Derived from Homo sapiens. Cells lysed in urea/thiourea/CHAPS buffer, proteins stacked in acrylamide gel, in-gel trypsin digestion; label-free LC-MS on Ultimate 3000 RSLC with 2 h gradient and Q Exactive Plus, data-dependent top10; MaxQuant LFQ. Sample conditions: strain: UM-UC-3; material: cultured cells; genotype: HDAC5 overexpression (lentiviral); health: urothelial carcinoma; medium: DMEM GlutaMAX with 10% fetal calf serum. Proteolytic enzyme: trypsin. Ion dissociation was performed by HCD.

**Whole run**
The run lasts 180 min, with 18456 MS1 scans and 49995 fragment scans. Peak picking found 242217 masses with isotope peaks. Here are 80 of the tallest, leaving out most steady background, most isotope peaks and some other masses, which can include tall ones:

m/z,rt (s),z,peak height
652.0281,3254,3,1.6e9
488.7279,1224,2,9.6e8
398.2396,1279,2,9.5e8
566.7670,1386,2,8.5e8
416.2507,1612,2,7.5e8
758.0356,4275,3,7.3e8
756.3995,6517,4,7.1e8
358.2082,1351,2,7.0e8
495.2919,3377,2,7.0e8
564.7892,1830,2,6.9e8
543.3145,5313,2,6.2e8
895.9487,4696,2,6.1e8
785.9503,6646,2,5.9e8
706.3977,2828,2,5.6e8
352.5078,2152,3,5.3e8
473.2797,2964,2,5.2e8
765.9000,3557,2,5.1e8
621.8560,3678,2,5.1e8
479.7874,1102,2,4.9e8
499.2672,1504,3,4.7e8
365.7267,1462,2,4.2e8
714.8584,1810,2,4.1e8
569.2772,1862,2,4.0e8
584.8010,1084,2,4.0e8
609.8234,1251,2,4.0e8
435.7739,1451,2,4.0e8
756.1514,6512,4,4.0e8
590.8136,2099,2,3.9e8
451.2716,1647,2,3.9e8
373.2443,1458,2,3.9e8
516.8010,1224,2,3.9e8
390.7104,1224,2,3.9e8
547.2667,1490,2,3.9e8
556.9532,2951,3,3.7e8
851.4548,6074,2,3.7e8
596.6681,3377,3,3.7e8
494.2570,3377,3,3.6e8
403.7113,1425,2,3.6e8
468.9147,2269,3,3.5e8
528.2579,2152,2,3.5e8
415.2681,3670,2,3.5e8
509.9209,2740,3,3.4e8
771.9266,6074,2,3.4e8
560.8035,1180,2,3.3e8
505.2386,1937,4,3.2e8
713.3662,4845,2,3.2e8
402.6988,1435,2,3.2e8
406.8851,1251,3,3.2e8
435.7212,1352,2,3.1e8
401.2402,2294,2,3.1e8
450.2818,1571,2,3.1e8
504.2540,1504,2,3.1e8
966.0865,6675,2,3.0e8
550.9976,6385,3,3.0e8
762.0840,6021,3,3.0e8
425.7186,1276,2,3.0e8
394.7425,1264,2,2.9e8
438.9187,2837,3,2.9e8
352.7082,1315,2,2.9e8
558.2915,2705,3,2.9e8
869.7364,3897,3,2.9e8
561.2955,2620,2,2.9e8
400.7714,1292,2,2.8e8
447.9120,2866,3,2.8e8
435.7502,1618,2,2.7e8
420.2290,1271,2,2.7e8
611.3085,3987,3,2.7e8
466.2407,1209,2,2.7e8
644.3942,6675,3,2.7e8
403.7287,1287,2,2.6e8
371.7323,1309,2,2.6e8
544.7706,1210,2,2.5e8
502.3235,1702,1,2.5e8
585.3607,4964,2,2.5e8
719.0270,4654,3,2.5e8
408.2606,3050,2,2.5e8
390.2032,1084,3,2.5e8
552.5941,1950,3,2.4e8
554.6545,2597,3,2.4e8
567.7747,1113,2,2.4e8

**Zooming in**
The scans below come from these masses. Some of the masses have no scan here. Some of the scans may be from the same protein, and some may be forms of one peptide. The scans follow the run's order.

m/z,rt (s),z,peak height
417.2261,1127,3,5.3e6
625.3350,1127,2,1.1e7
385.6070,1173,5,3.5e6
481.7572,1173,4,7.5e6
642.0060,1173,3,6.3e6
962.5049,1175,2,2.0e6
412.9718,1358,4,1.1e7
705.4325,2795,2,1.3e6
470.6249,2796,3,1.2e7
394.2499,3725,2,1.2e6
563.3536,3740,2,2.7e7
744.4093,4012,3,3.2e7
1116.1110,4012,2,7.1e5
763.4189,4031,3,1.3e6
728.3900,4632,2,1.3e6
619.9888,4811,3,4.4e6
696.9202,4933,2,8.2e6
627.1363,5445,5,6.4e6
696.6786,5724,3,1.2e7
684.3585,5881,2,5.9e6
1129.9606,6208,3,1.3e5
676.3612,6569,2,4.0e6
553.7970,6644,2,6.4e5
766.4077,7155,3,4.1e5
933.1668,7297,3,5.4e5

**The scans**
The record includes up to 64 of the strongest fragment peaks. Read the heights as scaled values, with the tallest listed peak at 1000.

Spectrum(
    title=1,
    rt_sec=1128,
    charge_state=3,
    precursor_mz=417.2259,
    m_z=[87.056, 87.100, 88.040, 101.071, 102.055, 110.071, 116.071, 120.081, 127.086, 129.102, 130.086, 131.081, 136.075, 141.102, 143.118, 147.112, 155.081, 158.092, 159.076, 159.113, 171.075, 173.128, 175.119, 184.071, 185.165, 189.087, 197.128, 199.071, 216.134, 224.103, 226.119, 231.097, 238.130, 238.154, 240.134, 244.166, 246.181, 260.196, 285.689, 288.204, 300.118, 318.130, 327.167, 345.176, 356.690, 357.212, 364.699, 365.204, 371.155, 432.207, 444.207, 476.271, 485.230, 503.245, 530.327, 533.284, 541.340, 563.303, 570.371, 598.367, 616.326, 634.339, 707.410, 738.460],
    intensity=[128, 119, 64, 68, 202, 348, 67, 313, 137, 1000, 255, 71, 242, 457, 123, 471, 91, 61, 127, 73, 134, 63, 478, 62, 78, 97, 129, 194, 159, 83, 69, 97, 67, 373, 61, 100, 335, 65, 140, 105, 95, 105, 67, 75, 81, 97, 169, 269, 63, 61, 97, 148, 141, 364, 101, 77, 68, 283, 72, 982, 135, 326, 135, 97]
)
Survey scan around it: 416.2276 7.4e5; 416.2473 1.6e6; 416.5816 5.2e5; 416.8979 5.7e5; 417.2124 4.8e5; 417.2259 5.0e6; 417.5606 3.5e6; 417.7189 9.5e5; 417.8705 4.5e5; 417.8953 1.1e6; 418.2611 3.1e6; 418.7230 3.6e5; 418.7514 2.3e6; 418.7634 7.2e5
Matched peaks: y_1 +K (147.112), y_2 +V (246.181), y_4 +TE (476.271), y_5 +S (563.303), y_6 +A (634.339), b_2 +SK (216.134), b_3 +E (345.176), b_4 +S (432.207), b_5 +A (503.245), b_6 +I (616.326), y_1-H2O (129.102), y_1-NH3 (130.086), y_3-H2O (357.212), b_3-H2O (327.167), b_5-H2O (485.230), int. STE-H2O (300.118), int. STE (318.130), E immonium (102.055)
Top candidate: SKESAIASTEVK
Match confidence: 99%
Protein: Histone deacetylase 5 (HDAC5, Q9UQL6)

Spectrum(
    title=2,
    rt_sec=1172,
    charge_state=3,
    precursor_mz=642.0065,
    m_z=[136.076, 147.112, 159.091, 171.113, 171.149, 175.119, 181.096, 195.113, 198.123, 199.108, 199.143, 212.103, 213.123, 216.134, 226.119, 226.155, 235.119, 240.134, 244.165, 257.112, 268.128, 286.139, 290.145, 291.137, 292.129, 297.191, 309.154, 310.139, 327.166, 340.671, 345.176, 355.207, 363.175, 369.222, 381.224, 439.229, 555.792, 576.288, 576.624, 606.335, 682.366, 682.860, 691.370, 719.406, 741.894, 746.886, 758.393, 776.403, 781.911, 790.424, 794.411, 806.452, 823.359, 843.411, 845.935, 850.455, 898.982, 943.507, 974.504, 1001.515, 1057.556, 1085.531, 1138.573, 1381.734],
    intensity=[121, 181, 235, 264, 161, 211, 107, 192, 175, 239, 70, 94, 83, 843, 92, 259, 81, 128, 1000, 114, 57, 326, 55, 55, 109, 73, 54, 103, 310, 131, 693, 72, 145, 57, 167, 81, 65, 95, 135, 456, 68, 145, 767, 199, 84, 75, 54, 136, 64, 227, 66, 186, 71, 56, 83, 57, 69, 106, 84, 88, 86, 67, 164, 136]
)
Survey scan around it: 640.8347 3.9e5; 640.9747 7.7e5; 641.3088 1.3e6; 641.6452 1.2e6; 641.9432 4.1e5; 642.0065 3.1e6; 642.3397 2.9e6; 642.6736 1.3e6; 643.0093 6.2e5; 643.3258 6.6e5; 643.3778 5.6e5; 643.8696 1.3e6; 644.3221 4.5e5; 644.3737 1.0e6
Matched peaks: y_1 +K (147.112), y_2 +P (244.165), y_3 +H (381.224), y_5 +PQ (606.335), y_7 +SL (806.452), y_8 +H (943.507), y_9 +N (1057.556), y_13 (1381.734), y_13++ (691.370), y_14++ +T (741.894), y_15++ +P (790.424), b_2 +SK (216.134), b_3 +E (345.176), y_2-H2O (226.155), y_13-H2O++ (682.366), y_13-NH3++ (682.860), y_15-NH3++ (781.911), y_16-H2O++ (845.935), b_2-H2O (198.123), b_2-NH3 (199.108), b_3-H2O (327.166), int. GL (171.113), int. PGG (212.103), int. PQ (226.119), int. HP (235.119), int. PQH (363.175), int. PGGLN (439.229), int. PGGLNH (576.288)
Top candidate: SKEPTPGGLNHSLPQHPK
Match confidence: 99%
Protein: Histone deacetylase 5 (HDAC5, Q9UQL6)

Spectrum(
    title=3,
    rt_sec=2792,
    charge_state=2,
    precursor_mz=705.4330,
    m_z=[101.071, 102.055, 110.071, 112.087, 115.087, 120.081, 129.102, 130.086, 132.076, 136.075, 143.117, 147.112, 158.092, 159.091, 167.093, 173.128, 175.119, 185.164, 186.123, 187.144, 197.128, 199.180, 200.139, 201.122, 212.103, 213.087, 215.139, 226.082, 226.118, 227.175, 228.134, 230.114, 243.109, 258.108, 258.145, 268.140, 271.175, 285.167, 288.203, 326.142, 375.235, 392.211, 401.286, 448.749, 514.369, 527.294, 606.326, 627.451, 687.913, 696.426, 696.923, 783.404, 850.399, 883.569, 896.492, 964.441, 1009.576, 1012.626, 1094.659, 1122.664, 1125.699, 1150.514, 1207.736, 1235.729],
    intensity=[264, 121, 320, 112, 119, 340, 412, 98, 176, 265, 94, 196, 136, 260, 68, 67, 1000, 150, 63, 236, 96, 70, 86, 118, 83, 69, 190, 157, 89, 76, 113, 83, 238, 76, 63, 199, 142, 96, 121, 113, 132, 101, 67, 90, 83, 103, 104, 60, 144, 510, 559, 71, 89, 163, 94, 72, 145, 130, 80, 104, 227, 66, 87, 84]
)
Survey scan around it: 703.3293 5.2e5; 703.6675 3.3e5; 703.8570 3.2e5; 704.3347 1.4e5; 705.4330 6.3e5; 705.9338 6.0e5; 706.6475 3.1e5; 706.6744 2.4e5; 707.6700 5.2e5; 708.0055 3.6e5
Matched peaks: y_1 +R (175.119), y_2 +L (288.203), y_3 +I (401.286), y_4 +L (514.369), y_5 +L (627.451), y_7 +QQ (883.569), y_8 +E (1012.626), y_9 +L (1125.699), b_2 +QR (285.167), b_4 +LE (527.294), b_6 +QQ (783.404), b_6++ (392.211), b_7 +L (896.492), b_7++ (448.749), b_8 +L (1009.576), b_9 +I (1122.664), b_10 +L (1235.729), y_1-NH3 (158.092), y_2-NH3 (271.175), b_2-NH3 (268.140), a_1 (101.071), a_9 (1094.659), prec-H2O++ (696.426), prec-NH3++ (696.923), int. LL-CO (199.180), int. LL (227.175), int. EQ-CO (230.114), int. EQ (258.108), E immonium (102.055), R-NH3 immonium (112.087)
Top candidate: QRLEQQLLILR
Match confidence: 99%
Protein: Histone deacetylase 5 (HDAC5, Q9UQL6)

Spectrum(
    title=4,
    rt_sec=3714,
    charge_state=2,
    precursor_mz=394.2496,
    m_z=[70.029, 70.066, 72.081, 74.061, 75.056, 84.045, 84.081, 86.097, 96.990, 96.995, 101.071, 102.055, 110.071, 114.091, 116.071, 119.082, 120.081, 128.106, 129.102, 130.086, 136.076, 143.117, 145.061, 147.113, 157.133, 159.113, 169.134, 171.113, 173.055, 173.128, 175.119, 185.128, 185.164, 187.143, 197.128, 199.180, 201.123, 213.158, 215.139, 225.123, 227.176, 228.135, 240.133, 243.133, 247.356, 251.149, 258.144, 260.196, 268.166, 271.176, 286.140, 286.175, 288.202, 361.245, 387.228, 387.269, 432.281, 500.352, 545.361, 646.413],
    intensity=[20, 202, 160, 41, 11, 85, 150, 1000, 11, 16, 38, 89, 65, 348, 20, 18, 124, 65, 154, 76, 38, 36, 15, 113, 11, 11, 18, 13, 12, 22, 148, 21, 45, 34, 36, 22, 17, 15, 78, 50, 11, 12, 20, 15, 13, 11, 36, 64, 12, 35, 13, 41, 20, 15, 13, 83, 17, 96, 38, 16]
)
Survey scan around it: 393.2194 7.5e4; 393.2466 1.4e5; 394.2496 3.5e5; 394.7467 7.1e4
Matched peaks: y_1 +K (147.113), y_2 +L (260.196), y_3 +T (361.245), y_4 +A (432.281), y_5 +I (545.361), b_2 +LE (243.133), y_1-H2O (129.102), y_1-NH3 (130.086), b_2-H2O (225.123), a_2 (215.139), int. IAT-H2O (268.166), int. IAT (286.175), T immonium (74.061), E-H2O immonium (84.045), K-NH3 immonium (84.081), L/I immonium (86.097), E immonium (102.055)
Top candidate: LEIATLK
Match confidence: 98%
Protein: Ankyrin repeat domain-containing protein 30A (ANKRD30A, Q9BXX3)

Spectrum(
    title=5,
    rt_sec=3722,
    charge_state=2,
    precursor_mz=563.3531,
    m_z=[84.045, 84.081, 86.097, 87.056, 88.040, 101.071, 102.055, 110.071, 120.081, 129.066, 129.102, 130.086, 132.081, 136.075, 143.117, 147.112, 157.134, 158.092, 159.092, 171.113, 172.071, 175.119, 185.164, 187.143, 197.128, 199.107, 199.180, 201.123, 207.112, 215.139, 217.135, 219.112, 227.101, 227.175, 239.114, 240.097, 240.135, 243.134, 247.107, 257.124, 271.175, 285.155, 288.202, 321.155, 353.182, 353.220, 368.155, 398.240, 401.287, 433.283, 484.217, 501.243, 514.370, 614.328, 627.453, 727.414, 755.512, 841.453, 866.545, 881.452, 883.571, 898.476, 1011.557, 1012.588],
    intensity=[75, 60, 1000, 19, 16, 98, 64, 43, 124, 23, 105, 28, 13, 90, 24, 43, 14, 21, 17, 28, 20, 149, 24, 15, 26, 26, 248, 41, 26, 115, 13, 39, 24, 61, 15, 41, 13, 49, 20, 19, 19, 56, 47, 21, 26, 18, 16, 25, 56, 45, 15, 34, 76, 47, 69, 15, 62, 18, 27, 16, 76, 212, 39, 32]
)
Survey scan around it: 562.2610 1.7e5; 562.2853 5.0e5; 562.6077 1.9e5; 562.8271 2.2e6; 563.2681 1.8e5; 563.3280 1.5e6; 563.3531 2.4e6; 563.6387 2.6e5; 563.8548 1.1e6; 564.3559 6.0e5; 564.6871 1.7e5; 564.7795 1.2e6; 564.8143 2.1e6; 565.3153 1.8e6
Relative to scan 3, this peptide measures about 284.16 Da lighter. The peaks in common include that scan's y_1, y_2, y_3, y_4, y_5 and y_7. Moved by the same mass: that scan's b_4 to 243.134 (b_2 here).
Matched peaks: y_1 +R (175.119), y_2 +L (288.202), y_3 +I (401.287), y_4 +L (514.370), y_5 +L (627.453), y_6 +Q (755.512), y_7 +Q (883.571), b_2 +LE (243.134), y_1-NH3 (158.092), y_2-NH3 (271.175), y_7-NH3 (866.545), b_3-H2O (353.182), a_2 (215.139), int. LL-CO (199.180), int. LL (227.175), int. QQ (257.124), E-H2O immonium (84.045), L/I immonium (86.097), Q immonium (101.071), E immonium (102.055)
Top candidate: LEQQLLILR
Match confidence: 99%
Protein: Histone deacetylase 5 (HDAC5, Q9UQL6)

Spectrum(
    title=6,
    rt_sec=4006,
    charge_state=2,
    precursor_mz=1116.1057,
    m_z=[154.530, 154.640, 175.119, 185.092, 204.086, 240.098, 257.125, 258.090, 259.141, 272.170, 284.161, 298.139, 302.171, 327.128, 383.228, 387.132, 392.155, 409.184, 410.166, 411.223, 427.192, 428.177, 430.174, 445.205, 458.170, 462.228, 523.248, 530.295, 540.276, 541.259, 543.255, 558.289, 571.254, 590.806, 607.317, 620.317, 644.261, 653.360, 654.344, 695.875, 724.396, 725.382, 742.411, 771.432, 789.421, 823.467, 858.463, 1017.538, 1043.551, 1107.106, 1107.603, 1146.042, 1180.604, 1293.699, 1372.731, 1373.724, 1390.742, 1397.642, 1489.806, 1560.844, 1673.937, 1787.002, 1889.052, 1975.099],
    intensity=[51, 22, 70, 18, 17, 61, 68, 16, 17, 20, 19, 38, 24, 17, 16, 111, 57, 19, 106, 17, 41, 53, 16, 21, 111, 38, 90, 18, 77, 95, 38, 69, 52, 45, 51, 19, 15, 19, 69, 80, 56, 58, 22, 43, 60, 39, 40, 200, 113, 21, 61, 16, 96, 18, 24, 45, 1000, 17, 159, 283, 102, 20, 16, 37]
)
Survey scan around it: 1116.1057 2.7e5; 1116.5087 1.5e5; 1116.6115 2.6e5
Matched peaks: y_1 +R (175.119), y_4 +TGE (462.228), y_7 +PLV (771.432), y_8 +S (858.463), y_10 +GQ (1043.551), y_11 +H (1180.604), y_11++ (590.806), y_12 +L (1293.699), y_13 +P (1390.742), y_13++ (695.875), y_14 +V (1489.806), y_15 +A (1560.844), y_16 +I (1673.937), y_17 +L (1787.002), y_19 +ST (1975.099), b_2 +QQ (257.125), b_4 +ST (445.205), b_5 +L (558.289), b_7 +IA (742.411), y_13-H2O (1372.731), y_13-NH3 (1373.724), b_2-NH3 (240.098), b_3-NH3 (327.128), b_4-H2O (427.192), b_4-NH3 (428.177), b_5-H2O (540.276), b_5-NH3 (541.259), b_6-H2O (653.360), b_6-NH3 (654.344), b_7-H2O (724.396), b_7-NH3 (725.382), b_8-H2O (823.467), a_5 (530.295), prec-H2O++ (1107.106), prec-NH3++ (1107.603), int. SP (185.092), int. STL-H2O (284.161), int. STL (302.171), int. PLHGQS (620.317)
Top candidate: QQSTLIAVPLHGQSPLVTGER
Match confidence: 99%
Protein: Histone deacetylase 5 (HDAC5, Q9UQL6)

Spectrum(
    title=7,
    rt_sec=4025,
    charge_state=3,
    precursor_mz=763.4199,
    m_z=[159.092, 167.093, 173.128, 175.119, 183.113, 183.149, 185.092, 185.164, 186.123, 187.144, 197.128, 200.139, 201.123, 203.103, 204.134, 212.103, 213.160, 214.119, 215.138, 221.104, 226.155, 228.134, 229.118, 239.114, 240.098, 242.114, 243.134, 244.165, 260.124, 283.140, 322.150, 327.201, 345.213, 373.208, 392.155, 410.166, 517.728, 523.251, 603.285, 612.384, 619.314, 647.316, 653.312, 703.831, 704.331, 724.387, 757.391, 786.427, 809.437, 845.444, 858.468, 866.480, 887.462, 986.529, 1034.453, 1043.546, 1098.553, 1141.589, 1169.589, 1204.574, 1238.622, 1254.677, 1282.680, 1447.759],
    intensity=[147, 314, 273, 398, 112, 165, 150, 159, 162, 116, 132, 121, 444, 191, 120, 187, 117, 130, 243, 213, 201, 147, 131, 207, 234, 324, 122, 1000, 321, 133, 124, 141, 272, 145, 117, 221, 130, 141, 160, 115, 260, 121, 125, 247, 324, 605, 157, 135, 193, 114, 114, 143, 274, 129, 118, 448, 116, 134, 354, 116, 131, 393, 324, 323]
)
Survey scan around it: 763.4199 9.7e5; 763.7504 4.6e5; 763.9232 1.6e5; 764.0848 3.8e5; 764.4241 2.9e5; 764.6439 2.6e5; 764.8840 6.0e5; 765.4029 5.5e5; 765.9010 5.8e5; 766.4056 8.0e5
Matched peaks: y_1 +R (175.119), y_8 (858.468), y_9 +Q (986.529), y_10 +G (1043.546), y_11++ +H[+57.0215] (619.314), y_13 +PL (1447.759), y_13++ (724.387), y_15++ +AV (809.437), b_2-H2O (239.114), b_2-NH3 (240.098)
Top candidate: QQSTLIAVPLH[+57.0215]GQSPLVTGER
Match confidence: 40%
Protein: Histone deacetylase 5 (HDAC5, Q9UQL6), if the peptide is right

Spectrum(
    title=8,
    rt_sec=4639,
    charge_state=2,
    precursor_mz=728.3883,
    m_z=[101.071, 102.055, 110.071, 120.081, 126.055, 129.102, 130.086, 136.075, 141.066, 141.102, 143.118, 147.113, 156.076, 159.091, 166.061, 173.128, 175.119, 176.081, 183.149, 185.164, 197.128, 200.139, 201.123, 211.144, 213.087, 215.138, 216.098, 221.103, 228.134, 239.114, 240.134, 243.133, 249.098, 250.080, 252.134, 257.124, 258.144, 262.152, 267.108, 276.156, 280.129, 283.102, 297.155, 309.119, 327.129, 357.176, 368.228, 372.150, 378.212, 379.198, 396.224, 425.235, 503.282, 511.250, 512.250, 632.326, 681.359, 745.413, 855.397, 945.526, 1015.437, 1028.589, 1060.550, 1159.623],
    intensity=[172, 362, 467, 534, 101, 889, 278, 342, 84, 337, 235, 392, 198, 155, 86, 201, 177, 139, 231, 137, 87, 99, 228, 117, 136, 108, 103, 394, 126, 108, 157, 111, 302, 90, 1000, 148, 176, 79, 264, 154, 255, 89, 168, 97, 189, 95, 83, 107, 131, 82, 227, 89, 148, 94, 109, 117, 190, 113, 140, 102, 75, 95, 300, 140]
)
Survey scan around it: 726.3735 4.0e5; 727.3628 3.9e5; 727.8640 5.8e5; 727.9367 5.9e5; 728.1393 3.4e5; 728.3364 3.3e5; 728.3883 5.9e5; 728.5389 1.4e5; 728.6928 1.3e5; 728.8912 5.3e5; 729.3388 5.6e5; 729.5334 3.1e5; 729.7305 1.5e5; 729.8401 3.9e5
Matched peaks: y_1 +R (175.119), y_7 (945.526), y_8 +D (1060.550), b_2 +NL (228.134), b_4 +AP (396.224), b_5 +D (511.250), b_4-H2O (378.212), b_4-NH3 (379.198), b_11-H2O++ (632.326), a_2 (200.139), a_4 (368.228), E immonium (102.055)
Top candidate: NLAPDEK[+57.0215]RSNVR
Match confidence: 30%
Also possible: NLAPDE[+57.0215]KRSNVR, 10%
These differ only in where the modification sits.
Protein: Luc7-like protein 3 (LUC7L3, O95232), if the peptide is right

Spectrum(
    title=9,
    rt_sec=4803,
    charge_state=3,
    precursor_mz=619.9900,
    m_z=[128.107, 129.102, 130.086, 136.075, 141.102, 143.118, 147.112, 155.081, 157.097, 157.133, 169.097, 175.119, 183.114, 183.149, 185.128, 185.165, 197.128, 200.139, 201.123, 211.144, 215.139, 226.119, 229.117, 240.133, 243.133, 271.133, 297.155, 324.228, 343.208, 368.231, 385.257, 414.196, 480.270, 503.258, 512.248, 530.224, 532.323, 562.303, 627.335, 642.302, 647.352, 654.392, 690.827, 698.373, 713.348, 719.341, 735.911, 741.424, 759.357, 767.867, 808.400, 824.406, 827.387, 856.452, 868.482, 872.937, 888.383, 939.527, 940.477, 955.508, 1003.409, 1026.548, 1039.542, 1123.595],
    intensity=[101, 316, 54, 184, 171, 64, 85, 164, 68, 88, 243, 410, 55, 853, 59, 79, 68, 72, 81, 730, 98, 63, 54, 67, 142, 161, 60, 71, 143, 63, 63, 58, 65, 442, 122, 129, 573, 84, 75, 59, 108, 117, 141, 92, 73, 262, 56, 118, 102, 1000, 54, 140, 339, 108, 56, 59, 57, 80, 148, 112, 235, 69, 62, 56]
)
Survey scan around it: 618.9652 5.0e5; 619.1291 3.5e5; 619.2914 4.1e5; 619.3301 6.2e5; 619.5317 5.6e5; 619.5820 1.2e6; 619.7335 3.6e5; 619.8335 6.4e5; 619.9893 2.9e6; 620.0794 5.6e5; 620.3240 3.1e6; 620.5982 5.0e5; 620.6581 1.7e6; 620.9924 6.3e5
Matched peaks: y_1 +R (175.119), y_3 +PL (385.257), y_4 +F (532.323), y_5 +D (647.352), y_8++ +SRD (503.258), y_10++ +YD (642.302), y_11++ +P (690.827), y_12++ +G (719.341), y_13++ +P (767.867), y_13+++ (512.248), y_14++ +L (824.406), y_15++ +P (872.937), b_2 +LP (211.144), b_3 +L (324.228), b_9 (940.477), y_3-NH3 (368.231), y_13-NH3++ (759.357), a_2 (183.149), int. PG (155.081), int. PGPYD (530.224), Y immonium (136.075)
Top candidate: LPLPGPYDSRDDFPLR
Match confidence: 99%
Protein: Histone deacetylase 5 (HDAC5, Q9UQL6)

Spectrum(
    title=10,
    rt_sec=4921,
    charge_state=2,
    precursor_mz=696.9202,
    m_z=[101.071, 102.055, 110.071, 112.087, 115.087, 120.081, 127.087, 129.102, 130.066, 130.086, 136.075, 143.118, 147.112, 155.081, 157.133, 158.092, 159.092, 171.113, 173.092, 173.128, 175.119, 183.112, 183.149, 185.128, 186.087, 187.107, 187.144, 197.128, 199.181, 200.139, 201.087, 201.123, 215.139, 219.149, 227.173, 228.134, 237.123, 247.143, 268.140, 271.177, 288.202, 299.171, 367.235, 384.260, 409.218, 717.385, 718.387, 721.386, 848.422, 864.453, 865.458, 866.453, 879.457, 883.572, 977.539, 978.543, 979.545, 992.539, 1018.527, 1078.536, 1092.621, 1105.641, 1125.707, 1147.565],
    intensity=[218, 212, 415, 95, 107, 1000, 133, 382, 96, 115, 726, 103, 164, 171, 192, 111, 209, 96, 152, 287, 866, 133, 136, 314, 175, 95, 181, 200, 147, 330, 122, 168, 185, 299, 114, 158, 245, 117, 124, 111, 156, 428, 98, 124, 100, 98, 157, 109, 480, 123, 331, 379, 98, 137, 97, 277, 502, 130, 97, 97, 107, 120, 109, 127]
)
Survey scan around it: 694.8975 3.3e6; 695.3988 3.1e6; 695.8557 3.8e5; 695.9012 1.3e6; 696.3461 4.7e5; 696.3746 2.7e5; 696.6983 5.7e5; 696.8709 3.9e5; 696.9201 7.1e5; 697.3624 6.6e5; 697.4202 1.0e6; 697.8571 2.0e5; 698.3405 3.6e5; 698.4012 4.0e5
Compared with scan 3, this peptide measures about 17.03 Da lighter. Shared peaks include scan 3's y_1, y_2, y_7 and y_9. Shifted by that mass: scan 3's b_2 to 268.140, b_7 to 879.457, b_8 to 992.539, b_9 to 1105.641.
Matched peaks: y_1 +R (175.119), y_2 +L (288.202), y_7 (883.572), y_9 +LE (1125.707), b_2 +[-17.0265]-QR (268.140), b_7 (879.457), b_8 +L (992.539), b_9 +I (1105.641), y_1-NH3 (158.092), y_2-NH3 (271.177), y_3-NH3 (384.260), Q immonium (101.071), E immonium (102.055), R-NH3 immonium (112.087)
Top candidate: [-17.0265]-QRLEQQLLILR
Match confidence: 99%
Protein: Histone deacetylase 5 (HDAC5, Q9UQL6)

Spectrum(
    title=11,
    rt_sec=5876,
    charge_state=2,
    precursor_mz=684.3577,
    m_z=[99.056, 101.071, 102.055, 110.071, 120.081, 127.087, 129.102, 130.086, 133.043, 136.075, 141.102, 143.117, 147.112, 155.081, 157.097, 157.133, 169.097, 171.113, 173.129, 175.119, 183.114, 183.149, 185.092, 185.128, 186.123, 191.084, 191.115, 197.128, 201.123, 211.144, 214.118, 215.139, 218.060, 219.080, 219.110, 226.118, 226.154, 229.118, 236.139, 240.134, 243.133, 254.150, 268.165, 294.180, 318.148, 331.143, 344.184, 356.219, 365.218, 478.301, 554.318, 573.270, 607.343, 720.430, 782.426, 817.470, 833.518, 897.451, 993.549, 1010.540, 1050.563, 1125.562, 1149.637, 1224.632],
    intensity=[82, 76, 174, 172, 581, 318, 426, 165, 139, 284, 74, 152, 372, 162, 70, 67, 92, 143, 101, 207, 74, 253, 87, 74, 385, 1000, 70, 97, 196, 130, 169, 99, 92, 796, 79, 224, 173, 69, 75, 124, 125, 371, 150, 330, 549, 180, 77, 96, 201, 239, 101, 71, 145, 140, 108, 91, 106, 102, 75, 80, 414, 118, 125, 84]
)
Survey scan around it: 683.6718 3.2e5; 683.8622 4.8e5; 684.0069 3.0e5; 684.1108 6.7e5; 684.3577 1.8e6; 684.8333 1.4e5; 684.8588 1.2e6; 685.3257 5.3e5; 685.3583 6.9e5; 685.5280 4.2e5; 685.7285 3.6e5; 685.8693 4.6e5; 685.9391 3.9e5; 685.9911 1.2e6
Matched peaks: y_1 +K (147.112), y_2 +F (294.180), y_3 +A (365.218), y_4 +L (478.301), y_5 +E (607.343), y_6 +L (720.430), y_7 +L (833.518), y_8 +C[+57.0215] (993.549), y_9 +G (1050.563), y_10 +V (1149.637), b_2 +M[+15.9949]A (219.080), b_3 +V (318.148), y_1-H2O (129.102), y_1-NH3 (130.086), b_2-CH4SO (155.081), b_3-CH4SO (254.150), b_10-CH4SO (1010.540), a_2 (191.084), int. AV-CO (143.117), int. VG (157.097), int. LA-CO (157.133), int. AV (171.113), int. LA (185.128), int. LE-CO (215.139), int. GC[+57.0215] (218.060), int. AF (219.110), int. LE (243.133), int. GC[+57.0215]L (331.143), int. LLE (356.219), E immonium (102.055), F immonium (120.081), C(cam) immonium (133.043)
Top candidate: M[+15.9949]AVGC[+57.0215]LLELAFK
Match confidence: 99%
Protein: Histone deacetylase 5 (HDAC5, Q9UQL6)

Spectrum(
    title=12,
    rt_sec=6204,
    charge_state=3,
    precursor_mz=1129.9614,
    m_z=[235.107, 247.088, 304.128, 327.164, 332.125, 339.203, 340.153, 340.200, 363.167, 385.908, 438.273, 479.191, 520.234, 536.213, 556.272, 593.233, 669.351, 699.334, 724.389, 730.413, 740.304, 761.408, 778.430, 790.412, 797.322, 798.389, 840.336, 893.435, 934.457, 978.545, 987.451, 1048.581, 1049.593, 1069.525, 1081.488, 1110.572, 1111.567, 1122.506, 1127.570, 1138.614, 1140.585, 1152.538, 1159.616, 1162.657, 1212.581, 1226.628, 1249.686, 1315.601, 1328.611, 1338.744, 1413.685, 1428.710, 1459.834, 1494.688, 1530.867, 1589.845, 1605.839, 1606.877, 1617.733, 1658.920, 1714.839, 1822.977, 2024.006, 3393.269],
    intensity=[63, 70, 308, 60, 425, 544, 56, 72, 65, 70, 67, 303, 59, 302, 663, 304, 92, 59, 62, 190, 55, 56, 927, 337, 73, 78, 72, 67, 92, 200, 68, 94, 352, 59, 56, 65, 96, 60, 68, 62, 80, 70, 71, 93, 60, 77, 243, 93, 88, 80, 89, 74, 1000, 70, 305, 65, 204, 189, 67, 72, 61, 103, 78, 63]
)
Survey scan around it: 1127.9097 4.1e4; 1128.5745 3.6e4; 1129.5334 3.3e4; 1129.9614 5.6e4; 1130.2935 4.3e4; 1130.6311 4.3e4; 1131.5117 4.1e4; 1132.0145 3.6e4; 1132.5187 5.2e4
Matched peaks: y_7 (778.430), y_9 +TV (978.545), y_10 +A (1049.593), y_11 +L (1162.657), y_12 +S (1249.686), y_14 +PL (1459.834), y_14++ (730.413), y_15 +A (1530.867), y_16 +Q (1658.920), b_7 (790.412), b_12 (1338.744), b_30++ (1606.877), y_7-NH3 (761.408), b_10-H2O (1110.572), b_10-NH3 (1111.567), int. FS (235.107), int. QPL (339.203), int. YQA (363.167), int. PLQV (438.273)
Top candidate: KLFSDAQPLQPLQVYQAPLSLATVPHQALGR isolated at M+1
Match confidence: 90%
Protein: Histone deacetylase 5 (HDAC5, Q9UQL6)

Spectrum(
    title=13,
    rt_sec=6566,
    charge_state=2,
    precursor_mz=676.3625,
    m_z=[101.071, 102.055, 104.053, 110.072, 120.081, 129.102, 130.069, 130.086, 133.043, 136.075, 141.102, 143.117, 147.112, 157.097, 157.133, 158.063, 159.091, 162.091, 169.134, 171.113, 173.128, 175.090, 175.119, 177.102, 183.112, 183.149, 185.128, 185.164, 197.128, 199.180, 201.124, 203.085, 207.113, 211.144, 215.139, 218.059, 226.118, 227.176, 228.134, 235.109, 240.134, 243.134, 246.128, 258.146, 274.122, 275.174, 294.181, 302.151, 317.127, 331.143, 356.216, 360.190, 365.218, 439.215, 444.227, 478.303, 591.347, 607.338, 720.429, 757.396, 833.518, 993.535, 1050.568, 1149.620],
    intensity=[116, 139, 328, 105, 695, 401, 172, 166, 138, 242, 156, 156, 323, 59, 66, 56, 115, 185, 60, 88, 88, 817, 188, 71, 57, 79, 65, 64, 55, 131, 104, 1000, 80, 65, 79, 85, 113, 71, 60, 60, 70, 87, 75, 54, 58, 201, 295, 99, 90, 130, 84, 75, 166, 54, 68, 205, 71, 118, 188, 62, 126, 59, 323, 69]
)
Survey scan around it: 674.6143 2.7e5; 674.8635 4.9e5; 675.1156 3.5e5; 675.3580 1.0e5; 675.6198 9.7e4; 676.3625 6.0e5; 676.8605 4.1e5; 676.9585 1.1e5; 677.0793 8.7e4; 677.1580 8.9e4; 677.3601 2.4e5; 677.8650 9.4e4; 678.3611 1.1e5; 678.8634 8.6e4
Relative to scan 11, the neutral mass is about 15.99 Da lighter. Recurring here: scan 11's y_3, y_4, y_5, y_6, y_7, y_8, y_9 and y_10. Shifted by that mass: that scan's b_2 to 203.085, b_3 to 302.151.
Matched peaks: y_1 +K (147.112), y_2 +F (294.181), y_3 +A (365.218), y_4 +L (478.303), y_5 +E (607.338), y_6 +L (720.429), y_7 +L (833.518), y_8 +C[+57.0215] (993.535), y_9 +G (1050.568), y_10 +V (1149.620), b_2 +MA (203.085), b_3 +V (302.151), y_1-H2O (129.102), y_1-NH3 (130.086), a_2 (175.090), int. AV-CO (143.117), int. VG (157.097), int. LA-CO (157.133), int. AV (171.113), int. LA (185.128), int. LL-CO (199.180), int. LE-CO (215.139), int. GC[+57.0215] (218.059), int. LL (227.176), int. AVG (228.134), int. LE (243.134), int. C[+57.0215]L-CO (246.128), int. C[+57.0215]L (274.122), int. VGC[+57.0215] (317.127), int. GC[+57.0215]L (331.143), int. LLE (356.216), int. GC[+57.0215]LL (444.227), E immonium (102.055), M immonium (104.053), F immonium (120.081), C(cam) immonium (133.043)
Top candidate: MAVGC[+57.0215]LLELAFK
Match confidence: 99%
Protein: Histone deacetylase 5 (HDAC5, Q9UQL6)

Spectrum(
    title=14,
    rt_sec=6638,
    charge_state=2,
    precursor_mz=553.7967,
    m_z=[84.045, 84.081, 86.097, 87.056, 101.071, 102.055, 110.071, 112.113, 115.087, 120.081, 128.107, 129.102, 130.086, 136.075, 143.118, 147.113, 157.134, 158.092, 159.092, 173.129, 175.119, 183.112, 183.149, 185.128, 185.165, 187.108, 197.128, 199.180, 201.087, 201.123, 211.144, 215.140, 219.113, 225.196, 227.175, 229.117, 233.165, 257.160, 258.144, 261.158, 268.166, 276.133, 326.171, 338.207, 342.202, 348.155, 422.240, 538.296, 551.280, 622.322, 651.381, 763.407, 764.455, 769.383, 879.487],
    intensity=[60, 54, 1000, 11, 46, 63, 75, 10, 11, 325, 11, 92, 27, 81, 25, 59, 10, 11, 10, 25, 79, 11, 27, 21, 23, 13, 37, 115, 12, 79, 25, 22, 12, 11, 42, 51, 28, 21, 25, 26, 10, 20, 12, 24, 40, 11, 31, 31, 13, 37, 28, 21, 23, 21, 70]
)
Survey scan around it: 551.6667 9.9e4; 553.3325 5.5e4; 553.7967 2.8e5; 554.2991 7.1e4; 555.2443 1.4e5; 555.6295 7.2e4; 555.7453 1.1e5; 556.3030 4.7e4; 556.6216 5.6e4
Matched peaks: y_1 +K (147.113), y_3 +FQ (422.240), y_4 +E (551.280), y_5 +A (622.322), y_6 +F (769.383), b_3 +[-17.0265]-QLL (338.207), y_1-H2O (129.102), y_1-NH3 (130.086), y_2-H2O (257.160), y_2-NH3 (258.144), b_5-H2O (538.296), a_1 (84.045), a_2 (197.128), int. LL-CO (199.180), int. AE (201.087), int. FA (219.113), int. LL (227.175), int. LF-CO (233.165), int. LF (261.158), int. FQ (276.133), int. FAE (348.155), K-NH3 immonium (84.081), L/I immonium (86.097), Q immonium (101.071), E immonium (102.055), F immonium (120.081)
Top candidate: [-17.0265]-QLLFAEFQK
Match confidence: 99%
Protein: Histone deacetylase 5 (HDAC5, Q9UQL6)

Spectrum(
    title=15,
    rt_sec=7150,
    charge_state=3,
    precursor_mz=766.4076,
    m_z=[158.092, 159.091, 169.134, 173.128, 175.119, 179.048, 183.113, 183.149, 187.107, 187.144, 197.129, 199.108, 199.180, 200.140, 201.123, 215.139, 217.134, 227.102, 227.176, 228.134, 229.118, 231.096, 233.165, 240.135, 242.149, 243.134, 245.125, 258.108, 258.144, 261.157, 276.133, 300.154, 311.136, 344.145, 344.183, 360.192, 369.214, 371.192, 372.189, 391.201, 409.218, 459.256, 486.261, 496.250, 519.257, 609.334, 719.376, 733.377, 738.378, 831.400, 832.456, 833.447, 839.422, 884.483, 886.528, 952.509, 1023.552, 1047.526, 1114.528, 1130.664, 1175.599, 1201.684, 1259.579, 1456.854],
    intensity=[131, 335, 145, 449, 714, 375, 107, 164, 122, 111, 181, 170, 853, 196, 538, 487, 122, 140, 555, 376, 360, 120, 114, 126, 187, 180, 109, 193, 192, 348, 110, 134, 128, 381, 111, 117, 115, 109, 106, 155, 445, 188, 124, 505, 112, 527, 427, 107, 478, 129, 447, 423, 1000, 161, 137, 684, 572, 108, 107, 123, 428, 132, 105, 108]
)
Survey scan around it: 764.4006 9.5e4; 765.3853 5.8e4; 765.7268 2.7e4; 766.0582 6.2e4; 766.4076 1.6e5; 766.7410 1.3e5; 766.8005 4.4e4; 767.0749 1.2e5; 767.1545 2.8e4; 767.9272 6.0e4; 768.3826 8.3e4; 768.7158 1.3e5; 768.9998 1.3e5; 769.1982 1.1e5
Matched peaks: y_1 +R (175.119), y_3 +FS (409.218), y_4 +S (496.250), y_5 +L (609.334), y_6 +E (738.378), y_7 +T (839.422), y_8 +I (952.509), y_9 +A (1023.552), y_13++ (733.377), b_3 +[+57.0215]-AKD (372.189), b_4 +F (519.257), b_6 +SL (719.376), b_6++ (360.192), b_7 +I (832.456), b_10 +LDD (1175.599), y_1-NH3 (158.092), y_2-NH3 (245.125), b_2-NH3 (240.135), int. SL-CO (173.128), int. SL-H2O (183.113), int. IT-CO (187.144), int. IT-H2O (197.129), int. LI-CO (199.180), int. SL (201.123), int. IT (215.139), int. LI (227.176), int. LD (229.118), int. TE (231.096), int. EL (243.134), int. LDD (344.145), int. ITE (344.183)
Top candidate: [+57.0215]-AKDFSLILDDVAITELSFSR
Match confidence: 65%
Protein: Prohibitin-2 (PHB2, Q99623), if the peptide is right

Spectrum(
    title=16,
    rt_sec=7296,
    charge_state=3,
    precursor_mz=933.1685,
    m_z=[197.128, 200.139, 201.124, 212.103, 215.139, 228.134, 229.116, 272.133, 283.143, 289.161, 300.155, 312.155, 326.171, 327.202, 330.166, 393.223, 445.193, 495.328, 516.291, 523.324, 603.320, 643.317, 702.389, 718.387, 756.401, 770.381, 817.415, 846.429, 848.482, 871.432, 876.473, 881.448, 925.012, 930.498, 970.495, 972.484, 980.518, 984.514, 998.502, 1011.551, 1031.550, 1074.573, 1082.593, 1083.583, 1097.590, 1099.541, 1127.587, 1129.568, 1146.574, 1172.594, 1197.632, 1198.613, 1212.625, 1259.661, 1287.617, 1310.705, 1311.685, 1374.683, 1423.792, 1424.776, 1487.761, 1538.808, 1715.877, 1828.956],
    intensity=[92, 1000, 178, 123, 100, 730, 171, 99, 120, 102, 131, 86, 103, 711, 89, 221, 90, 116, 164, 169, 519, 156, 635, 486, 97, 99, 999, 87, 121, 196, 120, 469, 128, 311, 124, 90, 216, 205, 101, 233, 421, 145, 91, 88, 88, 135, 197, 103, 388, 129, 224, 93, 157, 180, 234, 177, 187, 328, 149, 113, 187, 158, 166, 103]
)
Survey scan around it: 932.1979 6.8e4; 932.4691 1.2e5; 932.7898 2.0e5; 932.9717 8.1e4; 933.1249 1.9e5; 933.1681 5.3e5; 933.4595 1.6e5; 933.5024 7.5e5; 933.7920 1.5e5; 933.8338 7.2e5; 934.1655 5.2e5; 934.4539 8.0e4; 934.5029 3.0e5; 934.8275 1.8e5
Matched peaks: y_2 +NR (289.161), y_4 +NL (516.291), y_5 +S (603.320), y_6 +V (702.389), y_7 +D (817.415), y_8 +I (930.498), y_9 +T (1031.550), y_10 +D (1146.574), y_11 +L (1259.661), y_12 +D (1374.683), y_13 +I (1487.761), y_15 +DL (1715.877), y_16 +I (1828.956), b_2 +NL (228.134), b_3 +V (327.202), b_10 (1082.593), b_11 +D (1197.632), b_12 +L (1310.705), b_13 +I (1423.792), b_14 +D (1538.808), b_22++ (1198.613), y_2-NH3 (272.133), b_5-H2O (523.324), a_2 (200.139), int. LT-H2O (197.128), int. ID-CO (201.124), int. LT (215.139), int. ID (229.116), int. LDT-H2O (312.155), int. LDT (330.166), int. DLDT (445.193)
Top candidate: NLVLTGFSHIDLIDLDTIDVSNLNR
Match confidence: 90%
Protein: SUMO-activating enzyme subunit 2 (UBA2, Q9UBT2)

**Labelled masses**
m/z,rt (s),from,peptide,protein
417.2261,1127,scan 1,SKESAIASTEVK,HDAC5
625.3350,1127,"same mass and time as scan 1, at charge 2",SKESAIASTEVK,HDAC5
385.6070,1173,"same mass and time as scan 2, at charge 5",SKEPTPGGLNHSLPQHPK,HDAC5
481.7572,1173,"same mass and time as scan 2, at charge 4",SKEPTPGGLNHSLPQHPK,HDAC5
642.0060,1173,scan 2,SKEPTPGGLNHSLPQHPK,HDAC5
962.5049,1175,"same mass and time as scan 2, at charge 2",SKEPTPGGLNHSLPQHPK,HDAC5
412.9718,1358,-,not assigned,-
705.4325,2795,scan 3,QRLEQQLLILR,HDAC5
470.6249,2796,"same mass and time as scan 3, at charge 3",QRLEQQLLILR,HDAC5
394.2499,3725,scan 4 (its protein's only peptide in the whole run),LEIATLK,ANKRD30A (rests on one peptide)
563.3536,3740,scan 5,LEQQLLILR,HDAC5
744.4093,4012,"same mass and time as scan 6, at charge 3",QQSTLIAVPLHGQSPLVTGER,HDAC5
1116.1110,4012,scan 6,QQSTLIAVPLHGQSPLVTGER,HDAC5
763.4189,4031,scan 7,QQSTLIAVPLH[+57.0215]GQSPLVTGER (only a guess),"HDAC5, if the peptide is right"
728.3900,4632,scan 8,NLAPDEK[+57.0215]RSNVR (only a guess),"LUC7L3, if the peptide is right"
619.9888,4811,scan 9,LPLPGPYDSRDDFPLR,HDAC5
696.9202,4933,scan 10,[-17.0265]-QRLEQQLLILR,HDAC5
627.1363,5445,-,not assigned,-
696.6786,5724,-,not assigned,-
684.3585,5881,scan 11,M[+15.9949]AVGC[+57.0215]LLELAFK,HDAC5
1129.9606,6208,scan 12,KLFSDAQPLQPLQVYQAPLSLATVPHQALGR isolated at M+1,HDAC5
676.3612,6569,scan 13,MAVGC[+57.0215]LLELAFK,HDAC5
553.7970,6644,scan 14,[-17.0265]-QLLFAEFQK,HDAC5
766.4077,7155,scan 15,[+57.0215]-AKDFSLILDDVAITELSFSR (uncertain),"PHB2, if the peptide is right"
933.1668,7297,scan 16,NLVLTGFSHIDLIDLDTIDVSNLNR,UBA2

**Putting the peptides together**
- Scans 1, 2, 3, 5, 6, 9, 10, 11, 12, 13 and 14: 9 peptides of Histone deacetylase 5 (HDAC5, Q9UQL6). These scans cover residues 92-100, 158-168, 173-184, 195-212, 240-255, 456-476, 628-658 and 803-814 of its 1122 residues. Scan 7 may belong here too.